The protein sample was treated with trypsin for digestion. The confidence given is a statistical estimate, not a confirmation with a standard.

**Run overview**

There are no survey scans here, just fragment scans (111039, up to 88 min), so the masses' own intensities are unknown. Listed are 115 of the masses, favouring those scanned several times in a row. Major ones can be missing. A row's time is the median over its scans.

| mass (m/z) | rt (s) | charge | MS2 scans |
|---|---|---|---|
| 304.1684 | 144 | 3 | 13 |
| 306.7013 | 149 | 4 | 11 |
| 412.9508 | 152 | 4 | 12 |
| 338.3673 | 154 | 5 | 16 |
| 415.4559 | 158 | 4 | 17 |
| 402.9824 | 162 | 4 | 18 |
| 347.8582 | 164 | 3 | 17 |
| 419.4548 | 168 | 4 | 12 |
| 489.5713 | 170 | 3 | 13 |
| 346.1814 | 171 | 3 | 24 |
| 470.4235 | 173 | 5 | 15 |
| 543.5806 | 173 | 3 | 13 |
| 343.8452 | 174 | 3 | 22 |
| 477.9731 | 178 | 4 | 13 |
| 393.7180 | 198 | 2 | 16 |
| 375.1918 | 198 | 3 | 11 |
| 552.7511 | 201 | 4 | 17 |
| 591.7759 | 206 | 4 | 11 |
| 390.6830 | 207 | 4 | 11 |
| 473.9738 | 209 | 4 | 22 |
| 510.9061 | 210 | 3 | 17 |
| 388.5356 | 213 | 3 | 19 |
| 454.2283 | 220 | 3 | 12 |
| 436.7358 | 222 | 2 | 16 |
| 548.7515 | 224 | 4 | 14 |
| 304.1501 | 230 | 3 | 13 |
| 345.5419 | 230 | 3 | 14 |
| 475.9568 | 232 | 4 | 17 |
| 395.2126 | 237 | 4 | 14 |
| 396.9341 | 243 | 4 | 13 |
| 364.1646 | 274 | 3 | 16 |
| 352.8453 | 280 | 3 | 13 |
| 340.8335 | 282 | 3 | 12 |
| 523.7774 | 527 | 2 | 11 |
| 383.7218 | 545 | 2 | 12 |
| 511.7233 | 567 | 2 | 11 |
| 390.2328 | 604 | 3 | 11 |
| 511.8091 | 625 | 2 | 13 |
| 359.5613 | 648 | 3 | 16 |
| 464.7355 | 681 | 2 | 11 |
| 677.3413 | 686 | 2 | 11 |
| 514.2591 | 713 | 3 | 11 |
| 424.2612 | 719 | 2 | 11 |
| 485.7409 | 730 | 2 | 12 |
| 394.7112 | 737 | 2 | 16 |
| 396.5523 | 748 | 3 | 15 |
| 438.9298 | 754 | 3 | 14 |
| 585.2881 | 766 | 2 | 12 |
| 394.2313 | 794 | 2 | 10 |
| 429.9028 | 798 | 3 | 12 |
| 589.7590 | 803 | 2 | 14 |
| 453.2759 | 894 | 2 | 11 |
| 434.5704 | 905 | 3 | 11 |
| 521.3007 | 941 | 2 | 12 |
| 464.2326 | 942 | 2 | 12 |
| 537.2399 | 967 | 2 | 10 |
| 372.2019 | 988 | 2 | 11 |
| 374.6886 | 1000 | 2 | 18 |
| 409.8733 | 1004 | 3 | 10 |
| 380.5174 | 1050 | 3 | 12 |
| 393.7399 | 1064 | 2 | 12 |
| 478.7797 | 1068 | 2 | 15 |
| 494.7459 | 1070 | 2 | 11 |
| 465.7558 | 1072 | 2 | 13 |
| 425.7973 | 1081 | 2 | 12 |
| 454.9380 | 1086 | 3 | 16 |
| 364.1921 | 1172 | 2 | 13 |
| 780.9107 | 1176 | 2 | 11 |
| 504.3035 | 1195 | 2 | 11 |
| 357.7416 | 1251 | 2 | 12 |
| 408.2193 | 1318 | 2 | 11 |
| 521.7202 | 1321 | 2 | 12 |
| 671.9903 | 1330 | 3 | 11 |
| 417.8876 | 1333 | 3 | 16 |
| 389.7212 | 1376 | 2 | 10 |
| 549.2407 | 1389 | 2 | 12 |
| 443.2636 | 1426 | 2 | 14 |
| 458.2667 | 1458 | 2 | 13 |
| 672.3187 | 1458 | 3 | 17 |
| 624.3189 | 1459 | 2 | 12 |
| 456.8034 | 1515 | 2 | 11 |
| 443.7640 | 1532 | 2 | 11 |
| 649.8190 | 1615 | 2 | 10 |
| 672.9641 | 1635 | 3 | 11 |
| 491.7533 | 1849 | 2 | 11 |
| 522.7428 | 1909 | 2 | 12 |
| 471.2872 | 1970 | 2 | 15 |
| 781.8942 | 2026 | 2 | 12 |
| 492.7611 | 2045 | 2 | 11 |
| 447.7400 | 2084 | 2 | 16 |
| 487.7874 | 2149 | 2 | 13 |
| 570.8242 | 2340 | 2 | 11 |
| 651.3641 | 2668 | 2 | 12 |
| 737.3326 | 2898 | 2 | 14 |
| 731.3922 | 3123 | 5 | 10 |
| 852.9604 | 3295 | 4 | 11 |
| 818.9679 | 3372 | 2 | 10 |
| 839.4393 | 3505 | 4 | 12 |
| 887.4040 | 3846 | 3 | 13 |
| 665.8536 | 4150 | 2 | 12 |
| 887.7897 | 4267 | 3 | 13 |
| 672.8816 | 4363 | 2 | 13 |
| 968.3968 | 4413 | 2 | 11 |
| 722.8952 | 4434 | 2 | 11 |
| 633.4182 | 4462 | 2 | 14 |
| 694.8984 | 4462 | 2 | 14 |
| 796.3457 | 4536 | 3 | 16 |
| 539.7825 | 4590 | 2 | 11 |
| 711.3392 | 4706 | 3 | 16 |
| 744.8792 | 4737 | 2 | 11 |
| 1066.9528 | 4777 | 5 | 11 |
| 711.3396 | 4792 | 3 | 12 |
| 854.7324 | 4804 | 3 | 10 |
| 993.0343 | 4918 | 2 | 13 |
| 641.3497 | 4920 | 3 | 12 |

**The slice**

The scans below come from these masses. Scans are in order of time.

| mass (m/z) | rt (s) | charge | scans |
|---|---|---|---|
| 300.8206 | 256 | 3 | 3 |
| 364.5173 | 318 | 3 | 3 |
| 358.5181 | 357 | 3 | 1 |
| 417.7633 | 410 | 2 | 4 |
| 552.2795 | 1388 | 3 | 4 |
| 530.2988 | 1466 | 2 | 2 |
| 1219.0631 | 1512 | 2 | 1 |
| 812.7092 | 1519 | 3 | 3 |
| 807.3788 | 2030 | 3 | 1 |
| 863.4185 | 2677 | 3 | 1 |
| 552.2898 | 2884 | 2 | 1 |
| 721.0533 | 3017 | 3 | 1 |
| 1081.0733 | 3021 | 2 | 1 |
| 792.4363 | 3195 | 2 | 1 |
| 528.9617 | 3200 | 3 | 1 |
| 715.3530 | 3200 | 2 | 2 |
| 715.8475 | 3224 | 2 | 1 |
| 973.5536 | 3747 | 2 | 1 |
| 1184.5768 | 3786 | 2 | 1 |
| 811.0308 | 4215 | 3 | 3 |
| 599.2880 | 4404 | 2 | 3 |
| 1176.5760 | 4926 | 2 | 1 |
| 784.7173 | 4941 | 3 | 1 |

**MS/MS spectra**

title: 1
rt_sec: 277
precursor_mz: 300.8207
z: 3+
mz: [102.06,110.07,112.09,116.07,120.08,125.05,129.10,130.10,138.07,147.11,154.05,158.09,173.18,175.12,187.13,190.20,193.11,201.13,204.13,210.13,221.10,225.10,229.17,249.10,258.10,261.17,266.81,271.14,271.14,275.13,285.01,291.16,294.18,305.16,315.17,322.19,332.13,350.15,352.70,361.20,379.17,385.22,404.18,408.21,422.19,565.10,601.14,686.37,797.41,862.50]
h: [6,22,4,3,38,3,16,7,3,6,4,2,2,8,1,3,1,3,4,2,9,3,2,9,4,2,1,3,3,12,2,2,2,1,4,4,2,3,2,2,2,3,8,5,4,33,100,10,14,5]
Fragment annotation: 147.11 (y1), 204.13 (y2), 275.13 (b2), 138.07 (b2++), 422.19 (b3), 129.10 (y1-H2O), 315.17 (y3-NH3), 404.18 (b3-H2O), 110.07 (H immonium), 120.08 (F immonium)
Assignment: HHFFQGK [85%]; alternatively other [15%]

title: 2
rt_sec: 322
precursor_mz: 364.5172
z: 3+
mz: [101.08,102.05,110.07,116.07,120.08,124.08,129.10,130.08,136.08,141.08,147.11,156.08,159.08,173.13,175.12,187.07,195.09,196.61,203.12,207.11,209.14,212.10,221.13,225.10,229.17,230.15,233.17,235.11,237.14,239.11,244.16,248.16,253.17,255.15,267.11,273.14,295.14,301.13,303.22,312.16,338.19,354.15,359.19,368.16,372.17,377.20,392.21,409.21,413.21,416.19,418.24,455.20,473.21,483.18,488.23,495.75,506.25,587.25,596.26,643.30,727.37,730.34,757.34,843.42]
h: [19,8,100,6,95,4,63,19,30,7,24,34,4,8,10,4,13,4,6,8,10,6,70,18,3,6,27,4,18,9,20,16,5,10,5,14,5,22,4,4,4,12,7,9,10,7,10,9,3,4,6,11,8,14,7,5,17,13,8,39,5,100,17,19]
Fragment annotation: 147.11 (y1), 248.16 (y2), 377.20 (y3), 506.25 (y4), 643.30 (y5), 730.34 (y6), 843.42 (y7), 495.75 (y8++), 473.21 (b8++), 129.10 (y1-H2O), 230.15 (y2-H2O), 116.07 (y2-NH3++), 359.19 (y3-H2O), 488.23 (y4-H2O), 413.21 (y7-H2O++), 221.13 (a2), 225.10 (int. SH), 239.11 (int. HE-CO), 267.11 (int. HE), 483.18 (int. SHEE), 110.07 (H immonium), 120.08 (F immonium)
Assignment: TFISHEETK [99%]

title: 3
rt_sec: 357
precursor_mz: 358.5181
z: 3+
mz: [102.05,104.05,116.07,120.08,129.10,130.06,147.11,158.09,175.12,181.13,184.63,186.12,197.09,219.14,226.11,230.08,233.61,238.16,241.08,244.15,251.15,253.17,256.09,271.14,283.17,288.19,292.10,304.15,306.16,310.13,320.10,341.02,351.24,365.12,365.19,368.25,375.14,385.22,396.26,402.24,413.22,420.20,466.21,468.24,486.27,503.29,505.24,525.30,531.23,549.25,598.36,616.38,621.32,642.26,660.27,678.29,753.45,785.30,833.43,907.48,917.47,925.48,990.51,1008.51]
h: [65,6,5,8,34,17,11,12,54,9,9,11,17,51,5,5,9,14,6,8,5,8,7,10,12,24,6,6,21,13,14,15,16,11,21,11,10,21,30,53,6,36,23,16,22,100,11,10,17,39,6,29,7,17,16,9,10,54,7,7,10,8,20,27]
Fragment annotation: 175.12 (y1), 306.16 (y2), 420.20 (y3), 549.25 (y4), 678.29 (y5), 186.12 (b2), 396.26 (b4), 525.30 (b5), 158.09 (y1-NH3), 531.23 (y4-H2O), 660.27 (y5-H2O), 102.05 (E immonium), 104.05 (M immonium)
Assignment: KGPLEENMR [99%]
Probable co-eluting peptide: M[Oxidation]GDHLTNLR, charge 3, m/z 358.18; its peaks: 402.24 (y3), 503.29 (y4), 616.38 (y5), 925.48 (y8)

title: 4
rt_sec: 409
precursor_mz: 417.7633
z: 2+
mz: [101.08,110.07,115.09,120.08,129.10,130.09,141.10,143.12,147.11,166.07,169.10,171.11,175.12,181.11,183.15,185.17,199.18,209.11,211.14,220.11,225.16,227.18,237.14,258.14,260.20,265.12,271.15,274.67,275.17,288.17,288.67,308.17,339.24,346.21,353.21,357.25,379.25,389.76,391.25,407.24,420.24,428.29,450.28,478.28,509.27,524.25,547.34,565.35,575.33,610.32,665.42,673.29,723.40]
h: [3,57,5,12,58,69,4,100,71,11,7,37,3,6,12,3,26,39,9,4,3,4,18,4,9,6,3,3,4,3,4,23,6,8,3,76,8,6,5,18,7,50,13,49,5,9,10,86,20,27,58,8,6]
Fragment annotation: 147.11 (y1), 260.20 (y2), 357.25 (y3), 428.29 (y4), 565.35 (y5), 171.11 (b2), 407.24 (b4), 478.28 (b5), 575.33 (b6), 288.17 (b6++), 129.10 (y1-H2O), 130.09 (y1-NH3), 339.24 (y3-H2O), 143.12 (a2), 450.28 (a5), 547.34 (a6), 141.10 (int. AP-CO), 169.10 (int. AP), 183.15 (int. PI-CO), 211.14 (int. PI), 237.14 (int. VH), 308.17 (int. VHA), 110.07 (H immonium)
Assignment: GLVHAPIK [99%]
Probable co-eluting peptide: LITYAQK, charge 2, m/z 418.75; its peaks: 227.18 (b2), 275.17 (y2), 346.21 (y3), 509.27 (y4), 610.32 (y5), 723.40 (y6)

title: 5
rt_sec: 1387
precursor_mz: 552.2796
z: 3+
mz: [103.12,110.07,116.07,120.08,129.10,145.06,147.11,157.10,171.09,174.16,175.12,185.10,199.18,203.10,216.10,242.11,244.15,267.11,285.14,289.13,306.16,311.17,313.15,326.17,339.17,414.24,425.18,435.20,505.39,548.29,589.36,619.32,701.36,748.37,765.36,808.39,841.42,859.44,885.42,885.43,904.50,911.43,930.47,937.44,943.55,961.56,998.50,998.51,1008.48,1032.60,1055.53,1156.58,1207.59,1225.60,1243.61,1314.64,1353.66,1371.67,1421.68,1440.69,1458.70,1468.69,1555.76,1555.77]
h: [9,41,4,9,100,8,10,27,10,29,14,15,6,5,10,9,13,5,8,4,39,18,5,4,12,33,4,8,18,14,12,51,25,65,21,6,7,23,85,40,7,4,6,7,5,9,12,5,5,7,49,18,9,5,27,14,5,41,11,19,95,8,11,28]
Fragment annotation: 175.12 (y1), 306.16 (y2), 435.20 (y3), 548.29 (y4), 619.32 (y5), 748.37 (y6), 885.42 (y7), 998.51 (y8), 1055.53 (y9), 1156.58 (y10), 1243.61 (y11), 1314.64 (y12), 1371.67 (y13), 1458.70 (y14), 1555.76 (y15), 289.13 (y2-NH3), 1225.60 (y11-H2O), 1353.66 (y13-H2O), 1440.69 (y14-H2O), 145.06 (int. SG), 216.10 (int. SGA), 242.11 (int. PSG), 267.11 (int. HE), 313.15 (int. PSGA), 110.07 (H immonium)
Assignment: VPSGASTGIHEALEMR [99%]

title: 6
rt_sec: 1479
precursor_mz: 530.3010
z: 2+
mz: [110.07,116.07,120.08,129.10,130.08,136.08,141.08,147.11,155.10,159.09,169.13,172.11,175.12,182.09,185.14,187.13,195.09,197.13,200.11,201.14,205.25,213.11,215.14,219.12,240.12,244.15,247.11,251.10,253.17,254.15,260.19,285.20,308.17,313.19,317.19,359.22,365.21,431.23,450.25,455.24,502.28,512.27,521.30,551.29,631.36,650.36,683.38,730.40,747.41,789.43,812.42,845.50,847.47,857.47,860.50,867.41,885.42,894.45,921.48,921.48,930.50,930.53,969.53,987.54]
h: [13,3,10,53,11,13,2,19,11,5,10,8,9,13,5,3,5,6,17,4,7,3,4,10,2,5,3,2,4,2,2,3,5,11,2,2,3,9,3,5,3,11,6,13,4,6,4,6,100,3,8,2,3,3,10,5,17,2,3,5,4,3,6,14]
Fragment annotation: 175.12 (y1), 450.25 (y3), 551.29 (y4), 650.36 (y5), 747.41 (y6), 860.50 (y7), 200.11 (b2), 313.19 (b3), 365.21 (y6-H2O++), 182.09 (b2-H2O), 172.11 (a2), 521.30 (parent-H2O++), 120.08 (F immonium)
Assignment: QAIPVTFQR [99%]

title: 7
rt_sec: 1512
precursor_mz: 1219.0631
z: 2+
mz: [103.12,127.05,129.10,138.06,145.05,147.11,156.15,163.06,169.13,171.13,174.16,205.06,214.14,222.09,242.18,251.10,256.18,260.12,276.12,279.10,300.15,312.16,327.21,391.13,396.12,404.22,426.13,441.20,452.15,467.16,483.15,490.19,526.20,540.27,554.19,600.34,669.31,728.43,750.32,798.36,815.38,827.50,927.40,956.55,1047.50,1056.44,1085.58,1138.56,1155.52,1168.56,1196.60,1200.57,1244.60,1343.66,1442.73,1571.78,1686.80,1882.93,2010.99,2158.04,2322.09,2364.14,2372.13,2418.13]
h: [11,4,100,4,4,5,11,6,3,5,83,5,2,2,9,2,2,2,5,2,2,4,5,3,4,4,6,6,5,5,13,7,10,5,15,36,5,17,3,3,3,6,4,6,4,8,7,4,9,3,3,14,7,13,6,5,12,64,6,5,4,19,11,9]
Fragment annotation: 147.11 (y1), 404.22 (y3), 600.34 (y5), 728.43 (y6), 827.50 (y7), 956.55 (y8), 1085.58 (y9), 1343.66 (y11), 1442.73 (y12), 1571.78 (y13), 1686.80 (y14), 1882.93 (y16), 2010.99 (y18), 2158.04 (y19), 279.10 (b2), 426.13 (b3), 483.15 (b4), 554.19 (b5), 750.32 (b7), 129.10 (y1-H2O), 1196.60 (y10-H2O), 490.19 (b5-CH4SO), 251.10 (a2), 526.20 (a5), 312.16 (int. PVD), 441.20 (int. PVDE), 540.27 (int. PVDEV), 669.31 (int. PVDEVE)
Assignment: DYM[Oxidation]GAPVDEVEEEEVKPVQEK via the M+1 peak [99%]

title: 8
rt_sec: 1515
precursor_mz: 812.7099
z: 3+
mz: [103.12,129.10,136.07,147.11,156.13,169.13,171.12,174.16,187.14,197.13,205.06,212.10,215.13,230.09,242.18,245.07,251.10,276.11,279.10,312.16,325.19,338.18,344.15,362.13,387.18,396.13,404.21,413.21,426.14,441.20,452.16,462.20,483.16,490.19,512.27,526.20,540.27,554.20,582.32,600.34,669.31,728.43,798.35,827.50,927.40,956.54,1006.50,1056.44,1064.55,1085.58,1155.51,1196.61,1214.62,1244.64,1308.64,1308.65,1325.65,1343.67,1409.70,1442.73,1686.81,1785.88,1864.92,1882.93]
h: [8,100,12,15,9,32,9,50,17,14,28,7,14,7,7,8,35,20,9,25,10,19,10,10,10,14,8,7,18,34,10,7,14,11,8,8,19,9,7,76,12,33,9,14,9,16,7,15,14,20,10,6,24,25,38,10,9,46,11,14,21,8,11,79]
Fragment annotation: 404.21 (y3), 600.34 (y5), 728.43 (y6), 827.50 (y7), 956.54 (y8), 1085.58 (y9), 1214.62 (y10), 1343.67 (y11), 1442.73 (y12), 1686.81 (y14), 1785.88 (y15), 1882.93 (y16), 279.10 (b2), 426.14 (b3), 483.16 (b4), 129.10 (y1-H2O), 387.18 (y3-NH3), 582.32 (y5-H2O), 1196.61 (y10-H2O), 1325.65 (y11-H2O), 1864.92 (y16-H2O), 362.13 (b3-CH4SO), 490.19 (b5-CH4SO), 251.10 (a2), 197.13 (int. PV), 205.06 (int. M[Oxidation]G), 312.16 (int. PVD), 325.19 (int. PVQ), 344.15 (int. VDE), 441.20 (int. PVDE), 540.27 (int. PVDEV), 669.31 (int. PVDEVE), 136.07 (Y immonium)
Assignment: DYM[Oxidation]GAPVDEVEEEEVKPVQEK [99%]

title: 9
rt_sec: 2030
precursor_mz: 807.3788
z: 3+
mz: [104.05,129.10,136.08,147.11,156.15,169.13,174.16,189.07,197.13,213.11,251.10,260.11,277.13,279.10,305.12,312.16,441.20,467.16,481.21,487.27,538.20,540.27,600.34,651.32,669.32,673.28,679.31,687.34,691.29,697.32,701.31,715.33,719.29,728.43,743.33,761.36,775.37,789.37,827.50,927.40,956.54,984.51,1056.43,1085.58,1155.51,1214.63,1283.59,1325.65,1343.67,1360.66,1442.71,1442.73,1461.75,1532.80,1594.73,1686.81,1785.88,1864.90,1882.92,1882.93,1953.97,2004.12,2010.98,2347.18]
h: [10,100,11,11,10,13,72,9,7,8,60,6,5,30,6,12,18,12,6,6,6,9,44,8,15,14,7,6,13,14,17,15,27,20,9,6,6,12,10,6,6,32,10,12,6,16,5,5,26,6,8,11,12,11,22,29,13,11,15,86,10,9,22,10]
Relative to scan 8, the neutral mass is about 15.99 Da lighter. Shared peaks include scan 8's y8, y9, y10, y11, y12, y14, y15 and y16. Shifted by that mass: that scan's b4 to 467.16.
Fragment annotation: 600.34 (y5), 728.43 (y6), 827.50 (y7), 956.54 (y8), 1085.58 (y9), 1214.63 (y10), 1343.67 (y11), 1442.73 (y12), 1686.81 (y14), 1785.88 (y15), 1882.93 (y16), 1953.97 (y17), 2010.98 (y18), 279.10 (b2), 467.16 (b4), 538.20 (b5), 129.10 (y1-H2O), 1325.65 (y11-H2O), 1864.90 (y16-H2O), 251.10 (a2), 169.13 (int. PV-CO), 197.13 (int. PV), 260.11 (int. MGA), 312.16 (int. PVD), 441.20 (int. PVDE), 540.27 (int. PVDEV), 104.05 (M immonium), 136.08 (Y immonium)
Assignment: DYMGAPVDEVEEEEVKPVQEK [99%]

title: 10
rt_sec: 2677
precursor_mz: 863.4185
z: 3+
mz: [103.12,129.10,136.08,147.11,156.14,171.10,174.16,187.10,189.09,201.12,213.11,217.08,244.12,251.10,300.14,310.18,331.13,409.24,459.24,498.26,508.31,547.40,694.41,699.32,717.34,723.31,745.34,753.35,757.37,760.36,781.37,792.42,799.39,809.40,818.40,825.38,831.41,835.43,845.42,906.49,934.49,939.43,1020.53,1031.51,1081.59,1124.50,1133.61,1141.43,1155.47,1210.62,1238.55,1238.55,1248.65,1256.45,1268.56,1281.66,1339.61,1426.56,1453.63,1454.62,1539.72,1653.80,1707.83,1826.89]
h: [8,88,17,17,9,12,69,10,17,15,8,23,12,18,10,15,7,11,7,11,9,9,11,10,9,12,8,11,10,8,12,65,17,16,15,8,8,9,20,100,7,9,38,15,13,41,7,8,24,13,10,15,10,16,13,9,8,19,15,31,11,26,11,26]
Fragment annotation: 310.18 (y2), 409.24 (y3), 508.31 (y4), 694.41 (y6), 906.49 (y8), 1020.53 (y9), 1133.61 (y10), 1248.65 (y11), 217.08 (b2), 331.13 (b3), 723.31 (b7), 1155.47 (b11), 1268.56 (b12), 1454.62 (b14), 129.10 (y1-H2O), 792.42 (y7-NH3), 189.09 (a2), 498.26 (int. PDSVV), 136.08 (Y immonium)
Assignment: SENPSAHPDGYLADINPDSVVVYK via the M+1 peak [99%]

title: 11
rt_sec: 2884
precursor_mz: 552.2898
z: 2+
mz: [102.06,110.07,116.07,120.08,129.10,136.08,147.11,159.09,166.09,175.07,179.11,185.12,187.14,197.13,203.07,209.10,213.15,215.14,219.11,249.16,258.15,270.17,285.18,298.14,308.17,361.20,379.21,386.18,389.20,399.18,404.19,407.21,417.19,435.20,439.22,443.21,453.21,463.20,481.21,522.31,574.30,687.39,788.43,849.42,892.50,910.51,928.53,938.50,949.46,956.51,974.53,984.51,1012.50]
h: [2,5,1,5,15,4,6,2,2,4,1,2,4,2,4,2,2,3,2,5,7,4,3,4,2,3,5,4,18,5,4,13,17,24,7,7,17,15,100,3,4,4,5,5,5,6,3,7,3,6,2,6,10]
Fragment annotation: 166.09 (y1), 404.19 (y3), 574.30 (y5), 687.39 (y6), 788.43 (y7), 203.07 (b2), 417.19 (b4), 938.50 (b9), 386.18 (y3-H2O), 298.14 (b3-H2O), 399.18 (b4-H2O), 175.07 (a2), 910.51 (a9), 110.07 (H immonium), 120.08 (F immonium)
Assignment: DSLTIVAHTF [99%]

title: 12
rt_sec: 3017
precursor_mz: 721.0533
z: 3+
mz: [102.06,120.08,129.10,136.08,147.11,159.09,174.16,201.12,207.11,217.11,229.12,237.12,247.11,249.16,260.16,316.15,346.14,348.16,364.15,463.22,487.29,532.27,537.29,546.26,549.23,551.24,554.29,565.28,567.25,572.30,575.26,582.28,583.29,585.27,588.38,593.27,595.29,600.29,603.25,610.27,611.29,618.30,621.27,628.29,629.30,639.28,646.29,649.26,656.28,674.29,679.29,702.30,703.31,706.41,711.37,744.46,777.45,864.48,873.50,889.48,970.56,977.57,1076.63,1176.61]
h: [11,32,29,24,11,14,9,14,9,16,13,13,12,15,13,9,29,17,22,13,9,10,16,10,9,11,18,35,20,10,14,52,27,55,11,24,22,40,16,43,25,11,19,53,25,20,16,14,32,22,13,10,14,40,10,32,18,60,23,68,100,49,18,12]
Fragment annotation: 588.38 (y5), 744.46 (y7), 873.50 (y8), 970.56 (y9), 249.16 (a2), 102.06 (E immonium), 136.08 (Y immonium)
Assignment: YIQTDQTLDIPEGVTVQIK [60%]; alternatively other [40%]

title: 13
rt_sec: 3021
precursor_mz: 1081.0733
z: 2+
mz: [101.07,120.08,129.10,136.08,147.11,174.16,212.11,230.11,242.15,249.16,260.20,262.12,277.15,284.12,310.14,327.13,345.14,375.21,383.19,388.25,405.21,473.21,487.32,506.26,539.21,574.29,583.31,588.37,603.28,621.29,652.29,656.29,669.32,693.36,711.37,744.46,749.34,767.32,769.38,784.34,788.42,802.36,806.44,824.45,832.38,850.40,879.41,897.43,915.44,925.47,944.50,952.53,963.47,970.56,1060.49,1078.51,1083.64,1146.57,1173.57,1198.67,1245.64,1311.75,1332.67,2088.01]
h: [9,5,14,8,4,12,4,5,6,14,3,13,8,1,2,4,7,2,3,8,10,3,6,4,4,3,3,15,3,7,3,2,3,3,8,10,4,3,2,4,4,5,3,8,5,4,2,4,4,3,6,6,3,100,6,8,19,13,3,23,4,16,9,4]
Fragment annotation: 260.20 (y2), 388.25 (y3), 487.32 (y4), 588.37 (y5), 744.46 (y7), 970.56 (y9), 1083.64 (y10), 1198.67 (y11), 1311.75 (y12), 277.15 (b2), 405.21 (b3), 506.26 (b4), 621.29 (b5), 749.34 (b6), 850.40 (b7), 963.47 (b8), 1078.51 (b9), 129.10 (y1-H2O), 603.28 (b5-H2O), 832.38 (b7-H2O), 1060.49 (b9-H2O), 1173.57 (b10-H2O), 249.16 (a2), 212.11 (int. QT-H2O), 230.11 (int. QT), 284.12 (int. PEG), 383.19 (int. PEGV), 583.31 (int. PEGVTV), 101.07 (Q immonium), 136.08 (Y immonium)
Assignment: YIQTDQTLDIPEGVTVQIK [99%]

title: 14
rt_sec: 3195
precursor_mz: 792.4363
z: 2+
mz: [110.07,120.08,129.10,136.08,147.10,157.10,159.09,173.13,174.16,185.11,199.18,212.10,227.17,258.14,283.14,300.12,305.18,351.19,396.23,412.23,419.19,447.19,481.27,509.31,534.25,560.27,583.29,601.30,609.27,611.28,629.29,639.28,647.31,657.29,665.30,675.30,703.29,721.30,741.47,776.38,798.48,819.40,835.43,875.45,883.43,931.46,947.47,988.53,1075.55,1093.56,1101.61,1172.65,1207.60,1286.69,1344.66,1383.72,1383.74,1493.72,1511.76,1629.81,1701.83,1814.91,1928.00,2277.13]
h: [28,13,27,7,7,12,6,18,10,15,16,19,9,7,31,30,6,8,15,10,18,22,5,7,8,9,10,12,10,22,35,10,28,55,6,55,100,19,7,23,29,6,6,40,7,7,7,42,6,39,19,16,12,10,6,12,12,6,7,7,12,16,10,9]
Fragment annotation: 305.18 (y3), 534.25 (y5), 776.38 (y7), 875.45 (y8), 988.53 (y9), 1101.61 (y10), 1172.65 (y11), 1286.69 (y12), 1383.74 (y13), 129.10 (y1-H2O), 173.13 (a2)
Assignment: SIPNALLVELNDGTK [99%]

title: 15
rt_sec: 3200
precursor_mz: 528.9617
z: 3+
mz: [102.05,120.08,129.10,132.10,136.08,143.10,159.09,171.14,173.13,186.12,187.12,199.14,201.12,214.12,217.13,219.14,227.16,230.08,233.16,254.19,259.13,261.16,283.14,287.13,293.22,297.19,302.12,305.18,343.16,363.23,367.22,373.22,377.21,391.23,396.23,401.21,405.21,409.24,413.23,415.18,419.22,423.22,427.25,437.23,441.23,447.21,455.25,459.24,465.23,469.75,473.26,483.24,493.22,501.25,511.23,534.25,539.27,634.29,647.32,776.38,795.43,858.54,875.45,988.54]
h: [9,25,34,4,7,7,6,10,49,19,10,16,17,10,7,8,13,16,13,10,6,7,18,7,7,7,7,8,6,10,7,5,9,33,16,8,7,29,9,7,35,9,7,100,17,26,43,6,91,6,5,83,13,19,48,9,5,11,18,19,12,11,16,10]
Fragment annotation: 305.18 (y3), 534.25 (y5), 647.32 (y6), 776.38 (y7), 875.45 (y8), 988.54 (y9), 201.12 (b2), 129.10 (y1-H2O), 173.13 (a2), 102.05 (E immonium)
Assignment: SIPNALLVELNDGTK via the M+1 peak [90%]

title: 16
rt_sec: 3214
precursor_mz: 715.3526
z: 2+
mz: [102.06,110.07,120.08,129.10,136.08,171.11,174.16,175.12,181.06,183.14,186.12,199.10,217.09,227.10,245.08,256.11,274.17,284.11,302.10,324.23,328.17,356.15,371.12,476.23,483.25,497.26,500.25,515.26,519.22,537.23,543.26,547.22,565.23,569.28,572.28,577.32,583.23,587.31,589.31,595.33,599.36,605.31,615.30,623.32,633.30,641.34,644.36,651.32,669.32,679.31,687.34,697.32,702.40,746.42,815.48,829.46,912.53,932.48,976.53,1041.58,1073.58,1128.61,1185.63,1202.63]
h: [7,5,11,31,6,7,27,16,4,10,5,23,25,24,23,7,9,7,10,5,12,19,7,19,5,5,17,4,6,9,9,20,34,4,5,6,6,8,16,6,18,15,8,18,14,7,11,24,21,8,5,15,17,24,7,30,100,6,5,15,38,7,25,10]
Fragment annotation: 175.12 (y1), 476.23 (y3), 589.31 (y4), 702.40 (y5), 815.48 (y6), 912.53 (y7), 1041.58 (y8), 1128.61 (y9), 1185.63 (y10), 302.10 (b3), 572.28 (y4-NH3), 371.12 (b4-H2O), 324.23 (int. PIL), 102.06 (E immonium)
Assignment: DEGSEPILIWDR [99%]

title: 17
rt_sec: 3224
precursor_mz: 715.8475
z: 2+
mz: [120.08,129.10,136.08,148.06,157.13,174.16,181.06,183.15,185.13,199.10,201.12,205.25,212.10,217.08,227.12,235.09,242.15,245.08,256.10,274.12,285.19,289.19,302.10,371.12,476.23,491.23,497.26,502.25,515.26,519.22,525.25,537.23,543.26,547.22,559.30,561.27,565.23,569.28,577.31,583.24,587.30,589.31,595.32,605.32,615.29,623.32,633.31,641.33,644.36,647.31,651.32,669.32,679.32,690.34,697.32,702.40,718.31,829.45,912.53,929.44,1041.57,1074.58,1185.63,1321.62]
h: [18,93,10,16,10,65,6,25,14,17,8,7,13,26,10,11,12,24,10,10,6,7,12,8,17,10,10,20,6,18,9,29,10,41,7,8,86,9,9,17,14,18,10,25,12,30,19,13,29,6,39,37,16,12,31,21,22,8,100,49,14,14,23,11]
Fragment annotation: 476.23 (y3), 589.31 (y4), 702.40 (y5), 912.53 (y7), 1041.57 (y8), 1185.63 (y10), 302.10 (b3), 371.12 (b4-H2O), 217.08 (a2)
Assignment: DEGSEPILIWDR via the M+1 peak [90%]

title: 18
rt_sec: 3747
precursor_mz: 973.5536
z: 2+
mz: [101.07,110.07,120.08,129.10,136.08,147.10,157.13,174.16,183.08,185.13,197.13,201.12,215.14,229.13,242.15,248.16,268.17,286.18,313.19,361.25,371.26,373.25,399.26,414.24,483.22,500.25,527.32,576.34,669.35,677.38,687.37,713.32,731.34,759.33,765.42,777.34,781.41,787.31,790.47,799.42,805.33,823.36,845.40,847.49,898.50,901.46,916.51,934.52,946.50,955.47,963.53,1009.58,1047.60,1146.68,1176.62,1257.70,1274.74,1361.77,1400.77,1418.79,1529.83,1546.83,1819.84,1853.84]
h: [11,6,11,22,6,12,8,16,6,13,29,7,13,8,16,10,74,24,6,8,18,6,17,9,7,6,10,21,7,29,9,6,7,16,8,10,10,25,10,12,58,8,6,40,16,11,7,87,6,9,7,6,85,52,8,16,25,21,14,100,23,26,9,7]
Fragment annotation: 248.16 (y2), 361.25 (y3), 576.34 (y5), 677.38 (y6), 790.47 (y7), 847.49 (y8), 934.52 (y9), 1047.60 (y10), 1146.68 (y11), 1274.74 (y12), 1361.77 (y13), 1418.79 (y14), 1546.83 (y15), 916.51 (y18++), 215.14 (b2), 286.18 (b3), 399.26 (b4), 527.32 (b5), 799.42 (b8), 898.50 (b9), 1257.70 (y12-NH3), 1400.77 (y14-H2O), 1529.83 (y15-NH3), 765.42 (y15-NH3++), 197.13 (b2-H2O), 268.17 (b3-H2O), 201.12 (int. IS), 313.19 (int. ALQ), 414.24 (int. TALQ), 101.07 (Q immonium)
Assignment: LTALQGSQVISGLTSQLTK via the M+1 peak [99%]

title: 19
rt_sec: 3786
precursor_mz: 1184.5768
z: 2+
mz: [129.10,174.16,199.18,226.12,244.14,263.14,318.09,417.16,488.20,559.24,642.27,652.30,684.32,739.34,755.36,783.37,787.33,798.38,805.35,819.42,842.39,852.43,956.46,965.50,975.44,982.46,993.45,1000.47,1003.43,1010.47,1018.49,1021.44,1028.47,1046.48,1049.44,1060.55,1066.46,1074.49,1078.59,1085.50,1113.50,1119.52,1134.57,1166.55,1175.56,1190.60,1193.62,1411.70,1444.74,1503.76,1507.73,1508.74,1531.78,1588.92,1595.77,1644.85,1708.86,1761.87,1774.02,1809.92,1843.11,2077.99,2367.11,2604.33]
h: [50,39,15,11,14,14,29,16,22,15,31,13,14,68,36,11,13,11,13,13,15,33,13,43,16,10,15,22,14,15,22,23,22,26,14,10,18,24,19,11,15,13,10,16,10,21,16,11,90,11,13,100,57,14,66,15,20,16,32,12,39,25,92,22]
Fragment annotation: 652.30 (y5), 739.34 (y6), 852.43 (y7), 965.50 (y8), 1078.59 (y9), 1193.62 (y10), 1411.70 (y12), 1508.74 (y13), 1595.77 (y14), 798.38 (y14++), 1708.86 (y15), 1809.92 (y16), 318.09 (b3), 417.16 (b4), 488.20 (b5), 559.24 (b6), 1444.74 (y13-CH4SO), 1531.78 (y14-CH4SO), 1644.85 (y15-CH4SO), 642.27 (b7-H2O), 755.36 (b8-H2O), 842.39 (b9-H2O), 1010.47 (b11-H2O), 1175.56 (parent-H2O++)
Assignment: SDDVAATLSPAM[Oxidation]DILISSNFER [90%]

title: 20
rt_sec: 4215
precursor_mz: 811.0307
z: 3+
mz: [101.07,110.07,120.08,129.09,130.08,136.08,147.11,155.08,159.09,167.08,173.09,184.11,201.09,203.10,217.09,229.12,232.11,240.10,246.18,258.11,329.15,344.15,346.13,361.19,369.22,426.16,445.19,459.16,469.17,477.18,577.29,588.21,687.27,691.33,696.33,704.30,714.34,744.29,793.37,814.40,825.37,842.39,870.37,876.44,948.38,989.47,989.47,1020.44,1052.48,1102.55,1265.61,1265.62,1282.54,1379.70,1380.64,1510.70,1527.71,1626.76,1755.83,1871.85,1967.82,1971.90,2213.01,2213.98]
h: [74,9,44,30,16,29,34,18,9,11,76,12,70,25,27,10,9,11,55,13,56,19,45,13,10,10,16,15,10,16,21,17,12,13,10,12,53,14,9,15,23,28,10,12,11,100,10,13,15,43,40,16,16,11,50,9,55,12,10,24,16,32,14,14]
Fragment annotation: 147.11 (y1), 246.18 (y2), 577.29 (y5), 714.34 (y6), 842.39 (y7), 989.47 (y8), 1102.55 (y9), 1265.62 (y10), 1380.64 (y11), 1527.71 (y12), 1755.83 (y14), 1971.90 (y16), 329.15 (b3), 696.33 (y6-H2O), 825.37 (y7-NH3), 1510.70 (y12-NH3), 2213.01 (y18-H2O), 2213.98 (y18-NH3), 173.09 (a2), 346.13 (int. TDE), 426.16 (int. FDY), 445.19 (int. TDEV), 469.17 (int. HTDD), 101.07 (Q immonium), 110.07 (H immonium), 120.08 (F immonium), 136.08 (Y immonium)
Assignment: AEQMTDEVFDYIFQHTDDVK [99%]

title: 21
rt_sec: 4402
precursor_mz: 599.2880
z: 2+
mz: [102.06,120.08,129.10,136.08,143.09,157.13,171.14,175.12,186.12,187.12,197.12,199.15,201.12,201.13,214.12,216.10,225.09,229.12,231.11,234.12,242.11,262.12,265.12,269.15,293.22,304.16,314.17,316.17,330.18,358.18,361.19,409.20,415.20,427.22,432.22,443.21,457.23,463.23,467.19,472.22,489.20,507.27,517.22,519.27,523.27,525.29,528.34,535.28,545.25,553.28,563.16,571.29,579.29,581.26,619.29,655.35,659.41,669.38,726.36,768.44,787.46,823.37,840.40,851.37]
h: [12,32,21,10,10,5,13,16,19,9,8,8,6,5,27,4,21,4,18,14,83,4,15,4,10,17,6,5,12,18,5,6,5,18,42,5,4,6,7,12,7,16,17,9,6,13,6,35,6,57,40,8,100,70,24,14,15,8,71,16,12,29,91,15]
Fragment annotation: 175.12 (y1), 304.16 (y2), 432.22 (y3), 579.29 (y4), 726.36 (y5), 840.40 (y6), 358.18 (b3), 472.22 (b4), 619.29 (b5), 415.20 (y3-NH3), 823.37 (y6-NH3), 231.11 (a2), 330.18 (a3), 102.06 (E immonium), 120.08 (F immonium)
Assignment: [Gln->pyro-Glu]-QFVNFFQER [99%]

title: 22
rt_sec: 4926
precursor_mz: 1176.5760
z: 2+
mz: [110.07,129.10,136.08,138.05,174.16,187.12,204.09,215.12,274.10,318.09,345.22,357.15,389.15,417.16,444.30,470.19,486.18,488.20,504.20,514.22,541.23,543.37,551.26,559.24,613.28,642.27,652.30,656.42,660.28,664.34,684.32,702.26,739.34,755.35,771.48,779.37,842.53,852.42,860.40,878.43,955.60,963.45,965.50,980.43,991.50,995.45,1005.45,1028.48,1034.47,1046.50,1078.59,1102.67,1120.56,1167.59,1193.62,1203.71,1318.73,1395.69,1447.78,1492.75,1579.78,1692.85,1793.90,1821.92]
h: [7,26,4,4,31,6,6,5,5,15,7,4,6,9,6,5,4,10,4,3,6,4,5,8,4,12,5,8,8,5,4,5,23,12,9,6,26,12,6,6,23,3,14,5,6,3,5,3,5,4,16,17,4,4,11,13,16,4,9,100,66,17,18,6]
Relative to scan 19, this peptide measures about 16.00 Da lighter. Shared peaks include that scan's b5, b6, y5, y6, y7, y8, y9 and y10. Moved by the same mass: that scan's y12 to 1395.69, y13 to 1492.75, y14 to 1579.78, y15 to 1692.85, y16 to 1793.90.
Fragment annotation: 652.30 (y5), 739.34 (y6), 852.42 (y7), 965.50 (y8), 1078.59 (y9), 1193.62 (y10), 1395.69 (y12), 1492.75 (y13), 1579.78 (y14), 1692.85 (y15), 1793.90 (y16), 318.09 (b3), 417.16 (b4), 488.20 (b5), 559.24 (b6), 660.28 (b7), 860.40 (b9), 1028.48 (b11), 470.19 (b5-H2O), 541.23 (b6-H2O), 642.27 (b7-H2O), 755.35 (b8-H2O)
Assignment: SDDVAATLSPAMDILISSNFER [99%]

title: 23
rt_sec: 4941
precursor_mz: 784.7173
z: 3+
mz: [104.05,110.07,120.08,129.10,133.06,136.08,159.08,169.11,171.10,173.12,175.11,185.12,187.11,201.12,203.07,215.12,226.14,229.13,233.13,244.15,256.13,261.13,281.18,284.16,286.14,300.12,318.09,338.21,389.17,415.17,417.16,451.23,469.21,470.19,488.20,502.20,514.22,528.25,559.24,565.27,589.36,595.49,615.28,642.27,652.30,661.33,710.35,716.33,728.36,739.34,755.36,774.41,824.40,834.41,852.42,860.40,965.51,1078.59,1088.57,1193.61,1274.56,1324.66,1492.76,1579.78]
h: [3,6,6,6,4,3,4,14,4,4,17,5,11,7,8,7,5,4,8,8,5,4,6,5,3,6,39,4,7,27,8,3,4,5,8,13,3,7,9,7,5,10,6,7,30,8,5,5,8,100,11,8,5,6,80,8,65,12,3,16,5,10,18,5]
Same neutral mass as scan 22, in a different charge state and at about the same time. The peaks in common include that scan's y5, y6, y7, y8, y9, y10, y13 and y14.
Fragment annotation: 451.23 (y3), 565.27 (y4), 652.30 (y5), 739.34 (y6), 852.42 (y7), 965.51 (y8), 1078.59 (y9), 1193.61 (y10), 1324.66 (y11), 1492.76 (y13), 1579.78 (y14), 203.07 (b2), 318.09 (b3), 417.16 (b4), 488.20 (b5), 559.24 (b6), 860.40 (b9), 1274.56 (b13), 834.41 (y7-H2O), 470.19 (b5-H2O), 642.27 (b7-H2O), 755.36 (b8-H2O), 389.17 (a4), 201.12 (int. LS), 256.13 (int. SPA), 286.14 (int. DVA), 415.17 (int. PAMD), 528.25 (int. PAMDI), 104.05 (M immonium), 120.08 (F immonium)
Assignment: SDDVAATLSPAMDILISSNFER [99%]

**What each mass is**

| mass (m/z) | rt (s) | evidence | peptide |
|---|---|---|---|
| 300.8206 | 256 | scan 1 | HHFFQGK |
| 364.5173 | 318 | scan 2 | TFISHEETK |
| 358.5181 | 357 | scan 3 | KGPLEENMR |
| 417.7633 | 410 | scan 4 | GLVHAPIK |
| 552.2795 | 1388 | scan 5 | VPSGASTGIHEALEMR |
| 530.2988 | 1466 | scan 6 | QAIPVTFQR |
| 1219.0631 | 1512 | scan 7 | DYM[Oxidation]GAPVDEVEEEEVKPVQEK via the M+1 peak |
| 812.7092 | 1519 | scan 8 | DYM[Oxidation]GAPVDEVEEEEVKPVQEK |
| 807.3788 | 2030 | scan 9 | DYMGAPVDEVEEEEVKPVQEK |
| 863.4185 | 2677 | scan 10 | SENPSAHPDGYLADINPDSVVVYK via the M+1 peak |
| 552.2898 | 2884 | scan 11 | DSLTIVAHTF |
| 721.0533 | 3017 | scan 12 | YIQTDQTLDIPEGVTVQIK (uncertain) |
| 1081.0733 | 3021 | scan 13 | YIQTDQTLDIPEGVTVQIK |
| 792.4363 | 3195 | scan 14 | SIPNALLVELNDGTK |
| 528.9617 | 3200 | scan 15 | SIPNALLVELNDGTK via the M+1 peak |
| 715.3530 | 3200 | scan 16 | DEGSEPILIWDR |
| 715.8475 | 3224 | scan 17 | DEGSEPILIWDR via the M+1 peak |
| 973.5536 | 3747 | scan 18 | LTALQGSQVISGLTSQLTK via the M+1 peak |
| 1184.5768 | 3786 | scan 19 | SDDVAATLSPAM[Oxidation]DILISSNFER |
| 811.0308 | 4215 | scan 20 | AEQMTDEVFDYIFQHTDDVK |
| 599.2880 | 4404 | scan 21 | [Gln->pyro-Glu]-QFVNFFQER |
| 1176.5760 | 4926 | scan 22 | SDDVAATLSPAMDILISSNFER |
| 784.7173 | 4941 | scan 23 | SDDVAATLSPAMDILISSNFER |